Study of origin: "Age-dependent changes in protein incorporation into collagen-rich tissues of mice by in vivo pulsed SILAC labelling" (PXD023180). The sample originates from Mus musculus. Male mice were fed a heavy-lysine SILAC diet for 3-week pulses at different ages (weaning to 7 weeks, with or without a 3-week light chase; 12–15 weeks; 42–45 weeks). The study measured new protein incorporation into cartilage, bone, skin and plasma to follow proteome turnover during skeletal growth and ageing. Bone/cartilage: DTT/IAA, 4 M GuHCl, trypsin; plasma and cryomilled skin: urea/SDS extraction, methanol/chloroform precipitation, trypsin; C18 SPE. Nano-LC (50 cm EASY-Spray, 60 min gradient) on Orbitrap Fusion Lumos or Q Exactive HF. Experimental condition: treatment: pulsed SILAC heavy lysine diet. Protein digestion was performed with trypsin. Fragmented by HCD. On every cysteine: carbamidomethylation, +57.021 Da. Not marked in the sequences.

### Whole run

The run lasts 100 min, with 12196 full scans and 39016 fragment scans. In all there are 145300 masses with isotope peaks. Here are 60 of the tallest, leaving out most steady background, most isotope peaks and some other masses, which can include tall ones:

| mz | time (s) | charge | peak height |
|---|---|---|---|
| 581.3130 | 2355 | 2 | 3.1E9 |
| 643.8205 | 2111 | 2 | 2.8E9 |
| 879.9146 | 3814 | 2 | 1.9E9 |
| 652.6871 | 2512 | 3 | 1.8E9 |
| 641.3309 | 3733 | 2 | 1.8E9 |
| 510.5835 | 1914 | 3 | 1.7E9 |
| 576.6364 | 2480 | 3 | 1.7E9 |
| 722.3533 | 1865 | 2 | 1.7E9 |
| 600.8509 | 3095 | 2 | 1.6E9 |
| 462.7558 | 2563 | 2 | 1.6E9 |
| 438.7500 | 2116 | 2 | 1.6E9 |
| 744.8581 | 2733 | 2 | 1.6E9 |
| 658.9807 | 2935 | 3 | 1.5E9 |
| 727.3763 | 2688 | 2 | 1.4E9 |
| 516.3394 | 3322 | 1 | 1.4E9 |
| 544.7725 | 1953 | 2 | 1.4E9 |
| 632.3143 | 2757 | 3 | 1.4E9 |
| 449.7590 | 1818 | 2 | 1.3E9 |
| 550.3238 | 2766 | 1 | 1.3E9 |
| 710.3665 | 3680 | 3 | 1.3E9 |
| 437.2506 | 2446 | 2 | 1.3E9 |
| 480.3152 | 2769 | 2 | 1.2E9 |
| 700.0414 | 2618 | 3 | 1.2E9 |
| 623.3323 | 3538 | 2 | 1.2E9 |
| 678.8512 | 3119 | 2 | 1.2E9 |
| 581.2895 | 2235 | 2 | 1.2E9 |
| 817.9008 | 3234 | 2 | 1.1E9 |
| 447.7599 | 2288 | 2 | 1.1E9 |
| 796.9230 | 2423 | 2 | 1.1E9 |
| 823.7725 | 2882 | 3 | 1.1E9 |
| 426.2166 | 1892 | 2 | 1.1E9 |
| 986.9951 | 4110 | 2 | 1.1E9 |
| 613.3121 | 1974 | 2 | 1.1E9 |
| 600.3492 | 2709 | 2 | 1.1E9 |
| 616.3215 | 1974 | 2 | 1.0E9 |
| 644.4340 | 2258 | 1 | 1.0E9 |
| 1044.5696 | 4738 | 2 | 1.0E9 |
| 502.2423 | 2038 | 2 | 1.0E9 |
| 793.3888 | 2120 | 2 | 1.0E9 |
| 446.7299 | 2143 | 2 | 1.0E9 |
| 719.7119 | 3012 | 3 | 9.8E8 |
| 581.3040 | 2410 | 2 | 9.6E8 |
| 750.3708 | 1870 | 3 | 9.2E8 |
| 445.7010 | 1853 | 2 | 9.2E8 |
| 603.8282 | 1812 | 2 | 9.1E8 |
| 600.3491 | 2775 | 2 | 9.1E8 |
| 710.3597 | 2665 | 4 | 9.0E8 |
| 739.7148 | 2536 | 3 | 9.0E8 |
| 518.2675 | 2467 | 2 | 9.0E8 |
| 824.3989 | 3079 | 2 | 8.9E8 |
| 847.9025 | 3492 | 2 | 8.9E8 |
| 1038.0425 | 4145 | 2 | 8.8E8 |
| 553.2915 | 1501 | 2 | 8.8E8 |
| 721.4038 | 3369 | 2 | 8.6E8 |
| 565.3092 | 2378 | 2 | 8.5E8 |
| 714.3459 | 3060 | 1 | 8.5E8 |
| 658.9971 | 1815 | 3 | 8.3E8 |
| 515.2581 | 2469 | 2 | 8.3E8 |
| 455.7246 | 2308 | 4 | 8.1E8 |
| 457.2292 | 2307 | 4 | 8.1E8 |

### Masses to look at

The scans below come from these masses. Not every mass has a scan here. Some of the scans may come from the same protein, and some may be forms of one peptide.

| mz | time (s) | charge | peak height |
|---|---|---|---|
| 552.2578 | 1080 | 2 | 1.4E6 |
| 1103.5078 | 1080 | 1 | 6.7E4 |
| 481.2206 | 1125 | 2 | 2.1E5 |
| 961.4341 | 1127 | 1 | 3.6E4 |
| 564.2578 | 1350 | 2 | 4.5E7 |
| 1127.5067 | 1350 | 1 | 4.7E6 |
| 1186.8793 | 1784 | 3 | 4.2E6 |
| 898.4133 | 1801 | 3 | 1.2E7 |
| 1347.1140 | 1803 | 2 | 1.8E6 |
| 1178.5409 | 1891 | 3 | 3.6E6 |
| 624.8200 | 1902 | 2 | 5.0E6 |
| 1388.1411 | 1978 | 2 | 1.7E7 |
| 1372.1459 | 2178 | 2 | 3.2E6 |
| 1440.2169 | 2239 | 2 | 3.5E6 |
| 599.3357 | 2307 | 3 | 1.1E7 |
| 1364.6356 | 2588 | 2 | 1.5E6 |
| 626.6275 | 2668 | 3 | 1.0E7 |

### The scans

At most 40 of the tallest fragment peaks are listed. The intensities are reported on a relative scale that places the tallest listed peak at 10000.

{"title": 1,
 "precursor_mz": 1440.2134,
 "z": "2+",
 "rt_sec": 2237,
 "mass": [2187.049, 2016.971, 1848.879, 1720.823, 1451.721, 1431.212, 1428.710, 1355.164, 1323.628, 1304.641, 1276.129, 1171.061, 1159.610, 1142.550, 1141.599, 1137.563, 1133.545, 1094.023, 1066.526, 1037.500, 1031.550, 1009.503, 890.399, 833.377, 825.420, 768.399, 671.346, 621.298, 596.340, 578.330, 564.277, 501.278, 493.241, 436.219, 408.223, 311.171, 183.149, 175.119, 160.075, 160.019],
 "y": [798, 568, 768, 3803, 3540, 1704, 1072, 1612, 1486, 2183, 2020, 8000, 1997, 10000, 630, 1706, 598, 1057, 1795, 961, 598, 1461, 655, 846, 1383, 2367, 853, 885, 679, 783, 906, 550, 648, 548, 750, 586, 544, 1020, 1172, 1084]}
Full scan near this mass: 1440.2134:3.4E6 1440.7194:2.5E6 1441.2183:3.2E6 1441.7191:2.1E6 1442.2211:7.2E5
Annotated peaks: 175.119 y1, 311.171 b4-H2O, 408.223 b5-H2O, 436.219 PP(+15.99)GPA internal, 493.241 PP(+15.99)GPAG internal, 501.278 y5, 578.330 b7-H2O, 596.340 b7, 671.346 y7, 768.399 y8, 825.420 y9, 1009.503 y11, 1031.550 b12, 1037.500 y24++, 1066.526 y12, 1094.023 y25++, 1133.545 y26-H2O++, 1137.563 y13, 1141.599 b14-H2O, 1142.550 y26++, 1159.610 b14, 1171.061 y27++, 1276.129 y29++, 1304.641 y30++, 1323.628 y15, 1355.164 y31++, 1428.710 b17, 1431.212 precursor-H2O++, 1451.721 y16, 1720.823 y19, 1848.879 y21, 2016.971 y23, 2187.049 y25
Peptide matches: {"GLTGPIGPP(+15.99)GPAGAPGDKGEAGPSGPP(+15.99)GPTGAR": 0.75}
Protein: Collagen alpha-1(I) chain (Col1a1, P11087), if the peptide is right

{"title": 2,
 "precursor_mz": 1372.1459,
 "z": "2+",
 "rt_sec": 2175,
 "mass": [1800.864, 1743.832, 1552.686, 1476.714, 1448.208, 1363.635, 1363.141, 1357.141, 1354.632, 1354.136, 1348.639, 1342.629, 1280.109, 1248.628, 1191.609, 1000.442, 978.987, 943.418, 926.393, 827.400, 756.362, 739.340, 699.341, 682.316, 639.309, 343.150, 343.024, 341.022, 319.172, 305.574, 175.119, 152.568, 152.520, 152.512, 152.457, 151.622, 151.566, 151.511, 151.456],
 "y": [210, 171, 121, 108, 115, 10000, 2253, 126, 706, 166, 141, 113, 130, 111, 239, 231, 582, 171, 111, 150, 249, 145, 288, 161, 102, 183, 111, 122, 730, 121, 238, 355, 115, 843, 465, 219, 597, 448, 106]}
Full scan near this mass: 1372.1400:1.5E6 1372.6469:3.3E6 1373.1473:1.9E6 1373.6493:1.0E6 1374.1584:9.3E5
Annotated peaks: 175.119 y1, 319.172 y3, 682.316 y7-NH3, 699.341 y7, 739.340 y8-NH3, 756.362 y8, 827.400 y9, 926.393 b10-NH3, 943.418 b10, 978.987 y21++, 1000.442 b11, 1191.609 y13, 1248.628 y14, 1363.141 precursor-H2O++, 1363.635 precursor-NH3++, 1552.686 b17, 1743.832 y19, 1800.864 y20
Peptide matches: {"QGPSGSSGERGPPGPM(+15.99)GPPGLAGPPGESGR": 0.70, "QGPSGSSGERGPP(+15.99)GPMGPPGLAGPPGESGR": 0.15}
Too few site-determining ions to place the modification firmly.
Protein: Collagen alpha-1(I) chain (Col1a1, P11087)

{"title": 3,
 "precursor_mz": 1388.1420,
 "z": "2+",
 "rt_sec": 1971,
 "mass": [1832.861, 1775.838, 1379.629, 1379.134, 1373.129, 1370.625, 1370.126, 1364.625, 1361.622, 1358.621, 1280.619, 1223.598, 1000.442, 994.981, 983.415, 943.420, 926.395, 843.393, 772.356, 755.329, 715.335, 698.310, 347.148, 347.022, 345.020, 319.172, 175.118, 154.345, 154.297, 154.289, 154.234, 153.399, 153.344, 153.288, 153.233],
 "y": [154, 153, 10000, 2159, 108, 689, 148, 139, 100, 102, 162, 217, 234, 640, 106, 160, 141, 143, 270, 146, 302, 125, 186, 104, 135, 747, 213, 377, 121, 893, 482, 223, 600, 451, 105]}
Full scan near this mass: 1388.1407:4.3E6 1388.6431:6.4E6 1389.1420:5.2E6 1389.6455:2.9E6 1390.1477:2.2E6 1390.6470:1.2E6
Annotated peaks: 175.118 y1, 319.172 y3, 698.310 y7-NH3, 715.335 y7, 755.329 y8-NH3, 772.356 y8, 843.393 y9, 926.395 b10-NH3, 943.420 b10, 983.415 b11-NH3, 994.981 y21++, 1000.442 b11, 1223.598 y13, 1280.619 y14, 1364.625 b15, 1379.134 precursor-H2O++, 1379.629 precursor-NH3++, 1775.838 y19, 1832.861 y20
Peptide matches: {"QGPSGSSGERGPP(+15.99)GPMGPP(+15.99)GLAGPP(+15.99)GESGR": 0.30}
Protein: Collagen alpha-1(I) chain (Col1a1, P11087), if the peptide is right

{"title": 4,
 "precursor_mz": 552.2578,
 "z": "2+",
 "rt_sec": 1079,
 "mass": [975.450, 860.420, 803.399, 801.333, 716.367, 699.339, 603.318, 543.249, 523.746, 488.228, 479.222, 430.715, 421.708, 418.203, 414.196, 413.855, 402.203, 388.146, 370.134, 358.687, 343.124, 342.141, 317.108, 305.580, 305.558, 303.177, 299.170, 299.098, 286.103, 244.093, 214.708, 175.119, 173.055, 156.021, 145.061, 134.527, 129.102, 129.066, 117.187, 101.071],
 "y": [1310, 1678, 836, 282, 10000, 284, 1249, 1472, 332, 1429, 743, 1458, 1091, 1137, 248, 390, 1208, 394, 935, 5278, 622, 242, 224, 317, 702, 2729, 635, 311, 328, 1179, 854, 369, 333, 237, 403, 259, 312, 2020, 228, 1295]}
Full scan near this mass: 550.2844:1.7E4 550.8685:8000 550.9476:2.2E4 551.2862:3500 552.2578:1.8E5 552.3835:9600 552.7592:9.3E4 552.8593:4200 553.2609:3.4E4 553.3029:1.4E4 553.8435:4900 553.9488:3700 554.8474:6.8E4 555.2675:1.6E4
Annotated peaks: 101.071 a2, 129.066 b2, 145.061 GS internal, 173.055 DG internal, 175.119 y1, 244.093 b3, 299.170 P(+15.99)GK internal, 303.177 y3, 358.687 y7++, 370.134 b5-H2O, 388.146 b5, 402.203 y8++, 414.196 P(+15.99)GKD internal, 418.203 y4, 421.708 y9-H2O++, 430.715 y9++, 479.222 y10-H2O++, 488.228 y10++, 523.746 y11++, 543.249 precursor-H2O++, 603.318 y6, 699.339 y7-NH3, 716.367 y7, 801.333 b9, 803.399 y8, 860.420 y9, 975.450 y10
Peptide matches: {"GADGSP(+15.99)GKDGAR": 0.90}
Protein: Collagen alpha-1(I) chain (Col1a1, P11087)

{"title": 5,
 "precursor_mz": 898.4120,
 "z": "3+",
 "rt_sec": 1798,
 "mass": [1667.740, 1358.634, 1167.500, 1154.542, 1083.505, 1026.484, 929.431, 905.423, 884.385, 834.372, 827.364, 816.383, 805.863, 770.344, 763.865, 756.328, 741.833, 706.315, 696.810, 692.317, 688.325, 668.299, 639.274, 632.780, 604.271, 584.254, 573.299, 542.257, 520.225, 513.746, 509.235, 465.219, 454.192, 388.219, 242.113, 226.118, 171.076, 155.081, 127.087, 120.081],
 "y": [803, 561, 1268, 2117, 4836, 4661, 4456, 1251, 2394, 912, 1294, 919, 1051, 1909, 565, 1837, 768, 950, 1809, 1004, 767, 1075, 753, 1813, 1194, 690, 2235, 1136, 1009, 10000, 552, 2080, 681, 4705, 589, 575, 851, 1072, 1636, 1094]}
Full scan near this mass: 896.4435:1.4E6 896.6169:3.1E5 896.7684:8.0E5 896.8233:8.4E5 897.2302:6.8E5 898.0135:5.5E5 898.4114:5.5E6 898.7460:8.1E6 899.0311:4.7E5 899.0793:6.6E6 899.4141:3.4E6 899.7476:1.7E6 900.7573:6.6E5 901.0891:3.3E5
Annotated peaks: 120.081 imm. F, 127.087 GP-CO internal, 155.081 GP internal, 171.076 P(+15.99)G internal, 226.118 GPA internal, 242.113 b3, 388.219 y4, 454.192 PP(+15.99)GAD internal, 465.219 y10++, 509.235 P(+15.99)P(+15.99)GPAG internal, 513.746 y11++, 542.257 y12++, 573.299 y6, 584.254 b13++, 632.780 b14++, 668.299 b15++, 688.325 y7, 696.810 b16++, 756.328 b8, 763.865 y17++, 770.344 b17++, 805.863 b18++, 816.383 y9, 827.364 b9, 834.372 b19++, 884.385 b10, 905.423 y20++, 929.431 y10, 1026.484 y11, 1083.505 y12, 1154.542 y13, 1167.500 b13, 1358.634 y15, 1667.740 b19
Peptide matches: {"GAP(+15.99)GDRGEAGP(+15.99)P(+15.99)GPAGFAGPP(+15.99)GADGQP(+15.99)GAK": 0.65}
Protein: Collagen alpha-1(I) chain (Col1a1, P11087), if the peptide is right

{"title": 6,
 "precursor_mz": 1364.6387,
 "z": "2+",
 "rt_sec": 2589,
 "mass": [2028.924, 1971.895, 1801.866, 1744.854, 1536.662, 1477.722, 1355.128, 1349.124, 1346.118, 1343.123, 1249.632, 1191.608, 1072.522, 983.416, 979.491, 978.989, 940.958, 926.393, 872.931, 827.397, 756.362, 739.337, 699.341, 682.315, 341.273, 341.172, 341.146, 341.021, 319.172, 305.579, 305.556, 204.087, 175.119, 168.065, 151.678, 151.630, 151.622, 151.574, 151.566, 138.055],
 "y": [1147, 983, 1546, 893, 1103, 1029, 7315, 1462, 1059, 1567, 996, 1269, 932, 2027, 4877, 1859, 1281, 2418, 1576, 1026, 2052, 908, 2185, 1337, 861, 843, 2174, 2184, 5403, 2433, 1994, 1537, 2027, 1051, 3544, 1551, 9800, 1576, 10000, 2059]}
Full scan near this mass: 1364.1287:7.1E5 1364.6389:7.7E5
Annotated peaks: 175.119 y1, 319.172 y3, 682.315 y7-NH3, 699.341 y7, 739.337 y8-NH3, 756.362 y8, 827.397 y9, 926.393 b10-NH3, 979.491 y11-H2O, 983.416 b11-NH3, 1191.608 y13, 1355.128 precursor-H2O++
Peptide matches: {"QGPSGSSGERGPPGPMGPPGLAGPPGESGR as its M+1 isotope": 0.50, "Q(+0.98)GPSGSSGERGPPGPMGPPGLAGPPGESGR": 0.10}
A deamidated peptide is hard to tell from a heavier isotope of the unmodified one.
Protein: Collagen alpha-1(I) chain (Col1a1, P11087), if the peptide is right

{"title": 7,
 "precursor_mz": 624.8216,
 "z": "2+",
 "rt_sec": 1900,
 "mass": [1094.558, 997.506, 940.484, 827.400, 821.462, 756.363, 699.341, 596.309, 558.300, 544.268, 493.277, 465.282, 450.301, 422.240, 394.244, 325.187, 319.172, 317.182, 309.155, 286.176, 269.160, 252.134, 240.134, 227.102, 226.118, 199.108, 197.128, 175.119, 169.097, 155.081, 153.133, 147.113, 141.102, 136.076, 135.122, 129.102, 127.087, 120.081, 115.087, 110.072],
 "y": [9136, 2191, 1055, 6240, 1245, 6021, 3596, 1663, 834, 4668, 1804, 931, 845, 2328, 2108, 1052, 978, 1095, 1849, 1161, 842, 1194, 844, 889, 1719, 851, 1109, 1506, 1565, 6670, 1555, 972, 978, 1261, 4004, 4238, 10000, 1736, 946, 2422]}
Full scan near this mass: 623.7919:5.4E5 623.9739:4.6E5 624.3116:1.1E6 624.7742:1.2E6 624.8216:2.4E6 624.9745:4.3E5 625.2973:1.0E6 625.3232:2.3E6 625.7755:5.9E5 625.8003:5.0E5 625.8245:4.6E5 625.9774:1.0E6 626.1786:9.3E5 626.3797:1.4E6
Annotated peaks: 127.087 a2, 155.081 b2, 175.119 y1, 226.118 AGP internal, 252.134 b3, 309.155 b4, 319.172 y3, 394.244 a5, 422.240 b5, 465.282 a6, 493.277 b6, 596.309 y13++, 699.341 y7, 756.363 y8, 827.400 y9, 940.484 y10, 997.506 y11, 1094.558 y12
Peptide matches: {"GPPGLAGPPGESGR": 0.99}
Protein: Collagen alpha-1(I) chain (Col1a1, P11087)

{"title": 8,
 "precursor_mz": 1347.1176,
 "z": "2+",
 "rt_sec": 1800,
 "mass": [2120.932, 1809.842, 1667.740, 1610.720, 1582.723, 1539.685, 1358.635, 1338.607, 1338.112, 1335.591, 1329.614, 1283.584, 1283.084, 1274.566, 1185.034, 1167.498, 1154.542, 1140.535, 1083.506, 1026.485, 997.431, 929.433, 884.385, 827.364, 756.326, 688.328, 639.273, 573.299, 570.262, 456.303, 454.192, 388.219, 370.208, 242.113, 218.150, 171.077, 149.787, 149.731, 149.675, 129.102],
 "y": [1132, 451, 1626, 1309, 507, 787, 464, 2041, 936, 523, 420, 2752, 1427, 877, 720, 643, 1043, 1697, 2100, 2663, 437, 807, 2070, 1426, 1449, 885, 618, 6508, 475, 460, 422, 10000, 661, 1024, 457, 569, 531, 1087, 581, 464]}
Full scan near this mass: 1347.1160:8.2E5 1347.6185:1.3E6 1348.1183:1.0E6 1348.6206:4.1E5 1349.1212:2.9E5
Annotated peaks: 129.102 y1-H2O, 171.077 P(+15.99)G internal, 218.150 y2, 242.113 b3, 370.208 y4-H2O, 388.219 y4, 454.192 PP(+15.99)GAD internal, 570.262 b6, 573.299 y6, 688.328 y7, 756.326 b8, 827.364 b9, 884.385 b10, 929.433 y10, 997.431 b11, 1026.485 y11, 1083.506 y12, 1140.535 y25++, 1154.542 y13, 1167.498 b13, 1274.566 y28-NH3++, 1283.084 y28++, 1283.584 y28++ 13C, 1335.591 b15, 1338.112 precursor-H2O++, 1338.607 precursor-NH3++, 1358.635 y15, 1539.685 b17, 1582.723 a18, 1610.720 b18, 1667.740 b19, 1809.842 y20, 2120.932 b24
Peptide matches: {"GAP(+15.99)GDRGEAGP(+15.99)P(+15.99)GPAGFAGPP(+15.99)GADGQP(+15.99)GAK": 0.75}
Protein: Collagen alpha-1(I) chain (Col1a1, P11087), if the peptide is right

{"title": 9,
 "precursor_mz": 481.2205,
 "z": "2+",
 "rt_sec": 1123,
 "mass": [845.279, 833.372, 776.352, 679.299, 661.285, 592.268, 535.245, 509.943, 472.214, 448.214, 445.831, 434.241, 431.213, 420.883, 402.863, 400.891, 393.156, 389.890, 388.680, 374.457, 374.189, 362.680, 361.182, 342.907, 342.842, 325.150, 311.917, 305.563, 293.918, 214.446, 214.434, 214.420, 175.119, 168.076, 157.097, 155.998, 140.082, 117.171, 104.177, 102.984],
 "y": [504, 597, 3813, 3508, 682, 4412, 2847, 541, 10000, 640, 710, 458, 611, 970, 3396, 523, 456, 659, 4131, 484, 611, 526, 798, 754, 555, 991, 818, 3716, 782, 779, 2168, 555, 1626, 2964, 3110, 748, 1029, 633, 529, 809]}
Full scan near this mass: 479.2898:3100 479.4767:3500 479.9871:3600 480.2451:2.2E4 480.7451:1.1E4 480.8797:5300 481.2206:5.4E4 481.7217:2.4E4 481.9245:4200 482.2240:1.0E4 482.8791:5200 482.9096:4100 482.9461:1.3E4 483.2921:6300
Annotated peaks: 168.076 b2-H2O, 175.119 y1, 361.182 y3, 388.680 y8++, 448.214 y4, 472.214 precursor-H2O++, 535.245 y5, 592.268 y6, 661.285 y7-H2O, 679.299 y7, 776.352 y8, 833.372 y9
Peptide matches: {"QGPSGSSGER": 0.99}
Protein: Collagen alpha-1(I) chain (Col1a1, P11087)

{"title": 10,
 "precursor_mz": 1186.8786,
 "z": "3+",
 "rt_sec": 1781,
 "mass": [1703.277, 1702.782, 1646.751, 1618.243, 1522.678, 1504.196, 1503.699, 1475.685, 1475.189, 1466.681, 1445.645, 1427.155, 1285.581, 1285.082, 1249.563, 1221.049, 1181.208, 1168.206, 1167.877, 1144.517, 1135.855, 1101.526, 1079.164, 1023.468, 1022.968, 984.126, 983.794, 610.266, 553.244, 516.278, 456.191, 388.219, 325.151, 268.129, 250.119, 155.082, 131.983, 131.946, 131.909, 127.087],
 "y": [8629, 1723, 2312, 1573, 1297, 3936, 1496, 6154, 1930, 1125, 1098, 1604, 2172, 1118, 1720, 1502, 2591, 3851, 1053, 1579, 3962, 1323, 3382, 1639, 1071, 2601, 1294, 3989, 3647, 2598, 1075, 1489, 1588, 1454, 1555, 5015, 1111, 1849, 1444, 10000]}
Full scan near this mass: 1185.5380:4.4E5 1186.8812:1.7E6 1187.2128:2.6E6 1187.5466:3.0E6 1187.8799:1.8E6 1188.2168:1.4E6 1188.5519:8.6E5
Annotated peaks: 127.087 a2, 155.082 b2, 250.119 b3-H2O, 268.129 b3, 325.151 b4, 388.219 y4, 456.191 P(+15.99)GPMG internal, 516.278 y6, 553.244 b6, 610.266 b7, 1022.968 y22++, 1023.468 y22++ 13C, 1101.526 y12, 1167.877 y38+++, 1168.206 y38+++ 13C, 1181.208 precursor-NH3+++, 1221.049 y26++, 1249.563 y27++, 1285.082 y28++, 1285.581 y28++ 13C, 1466.681 y32-NH3++, 1475.189 y32++, 1475.685 y32++ 13C, 1503.699 y33++, 1504.196 y33++ 13C, 1702.782 y37++
Peptide matches: {"GPP(+15.99)GPMGPP(+15.99)GLAGPP(+15.99)GESGREGSP(+15.99)GAEGSP(+15.99)GRDGAP(+15.99)GAK": 0.35}
Protein: Collagen alpha-1(I) chain (Col1a1, P11087), if the peptide is right

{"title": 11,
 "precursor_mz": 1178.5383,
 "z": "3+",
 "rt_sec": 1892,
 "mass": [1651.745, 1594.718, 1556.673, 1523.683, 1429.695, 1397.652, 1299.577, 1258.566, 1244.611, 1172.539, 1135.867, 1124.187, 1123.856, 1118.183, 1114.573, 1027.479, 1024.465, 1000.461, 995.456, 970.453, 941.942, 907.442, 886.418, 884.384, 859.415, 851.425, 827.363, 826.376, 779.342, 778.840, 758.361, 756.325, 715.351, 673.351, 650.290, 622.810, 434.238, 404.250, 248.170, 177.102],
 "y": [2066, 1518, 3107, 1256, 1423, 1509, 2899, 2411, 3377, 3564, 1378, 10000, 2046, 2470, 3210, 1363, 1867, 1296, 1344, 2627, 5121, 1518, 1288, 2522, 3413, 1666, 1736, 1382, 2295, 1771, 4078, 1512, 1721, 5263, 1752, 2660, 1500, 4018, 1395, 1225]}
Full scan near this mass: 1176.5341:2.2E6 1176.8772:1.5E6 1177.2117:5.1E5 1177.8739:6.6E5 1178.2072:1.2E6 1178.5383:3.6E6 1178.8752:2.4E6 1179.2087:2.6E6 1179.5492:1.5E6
Annotated peaks: none
Peptide matches: no reliable match

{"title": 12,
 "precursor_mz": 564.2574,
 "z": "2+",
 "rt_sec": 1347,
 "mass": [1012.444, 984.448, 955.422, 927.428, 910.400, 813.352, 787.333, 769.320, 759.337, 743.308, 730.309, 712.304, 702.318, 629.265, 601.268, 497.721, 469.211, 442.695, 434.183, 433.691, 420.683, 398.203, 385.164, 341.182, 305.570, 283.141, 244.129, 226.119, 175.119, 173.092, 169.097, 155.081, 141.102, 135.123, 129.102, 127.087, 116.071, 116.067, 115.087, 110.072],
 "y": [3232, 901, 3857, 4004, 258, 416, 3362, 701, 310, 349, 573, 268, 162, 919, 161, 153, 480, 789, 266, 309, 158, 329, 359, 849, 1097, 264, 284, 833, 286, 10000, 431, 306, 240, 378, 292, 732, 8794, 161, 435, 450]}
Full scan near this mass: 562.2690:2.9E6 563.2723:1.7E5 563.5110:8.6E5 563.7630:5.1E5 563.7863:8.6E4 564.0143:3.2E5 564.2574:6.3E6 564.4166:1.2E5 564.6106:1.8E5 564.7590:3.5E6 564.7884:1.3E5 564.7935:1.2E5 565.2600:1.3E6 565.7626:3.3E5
Annotated peaks: 116.071 y1, 141.102 PA-CO internal, 155.081 y2-H2O, 169.097 PA internal, 173.092 y2, 226.119 y3-H2O, 244.129 y3, 283.141 GPAG internal, 341.182 y4, 385.164 b8-H2O++, 398.203 y5, 433.691 b9-H2O++, 434.183 b9-NH3++, 442.695 b9++, 469.211 b10-H2O++, 497.721 b11-H2O++, 601.268 a6, 629.265 b6, 702.318 a7, 712.304 b7-H2O, 730.309 b7, 759.337 a8, 769.320 b8-H2O, 787.333 b8, 927.428 a10, 955.422 b10, 984.448 a11, 1012.444 b11
Peptide matches: {"NGDRGETGPAGP": 0.99}
Protein: Collagen alpha-1(I) chain (Col1a1, P11087)

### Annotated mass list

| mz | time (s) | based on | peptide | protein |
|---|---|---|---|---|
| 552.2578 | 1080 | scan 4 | GADGSP(+15.99)GKDGAR | Col1a1 |
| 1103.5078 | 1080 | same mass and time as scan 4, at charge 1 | GADGSP(+15.99)GKDGAR | Col1a1 |
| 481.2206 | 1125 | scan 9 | QGPSGSSGER | Col1a1 |
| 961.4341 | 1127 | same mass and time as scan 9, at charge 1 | QGPSGSSGER | Col1a1 |
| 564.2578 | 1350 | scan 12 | NGDRGETGPAGP | Col1a1 |
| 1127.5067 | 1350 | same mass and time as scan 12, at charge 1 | NGDRGETGPAGP | Col1a1 |
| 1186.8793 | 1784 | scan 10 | GPP(+15.99)GPMGPP(+15.99)GLAGPP(+15.99)GESGREGSP(+15.99)GAEGSP(+15.99)GRDGAP(+15.99)GAK (only a guess) | Col1a1, if the peptide is right |
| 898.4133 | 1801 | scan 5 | GAP(+15.99)GDRGEAGP(+15.99)P(+15.99)GPAGFAGPP(+15.99)GADGQP(+15.99)GAK (uncertain) | Col1a1, if the peptide is right |
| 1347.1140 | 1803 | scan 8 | GAP(+15.99)GDRGEAGP(+15.99)P(+15.99)GPAGFAGPP(+15.99)GADGQP(+15.99)GAK (uncertain) | Col1a1, if the peptide is right |
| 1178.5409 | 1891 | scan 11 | unknown | - |
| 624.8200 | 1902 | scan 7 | GPPGLAGPPGESGR | Col1a1 |
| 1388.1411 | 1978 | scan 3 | QGPSGSSGERGPP(+15.99)GPMGPP(+15.99)GLAGPP(+15.99)GESGR (only a guess) | Col1a1, if the peptide is right |
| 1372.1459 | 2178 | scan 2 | QGPSGSSGERGPPGPM(+15.99)GPPGLAGPPGESGR (site uncertain) | Col1a1 |
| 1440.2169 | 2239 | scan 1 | GLTGPIGPP(+15.99)GPAGAPGDKGEAGPSGPP(+15.99)GPTGAR (uncertain) | Col1a1, if the peptide is right |
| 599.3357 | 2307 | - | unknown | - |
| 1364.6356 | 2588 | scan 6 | QGPSGSSGERGPPGPMGPPGLAGPPGESGR as its M+1 isotope (uncertain) | Col1a1, if the peptide is right |
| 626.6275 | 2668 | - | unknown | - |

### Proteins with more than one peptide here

- Scans 2, 4, 7, 9 and 12: 5 peptides of Collagen alpha-1(I) chain (Col1a1, P11087). These scans cover residues 741-752, 974-1003 and 1052-1063 of its 1453 residues. Scans 1, 3, 5, 6, 8 and 10 may belong here too.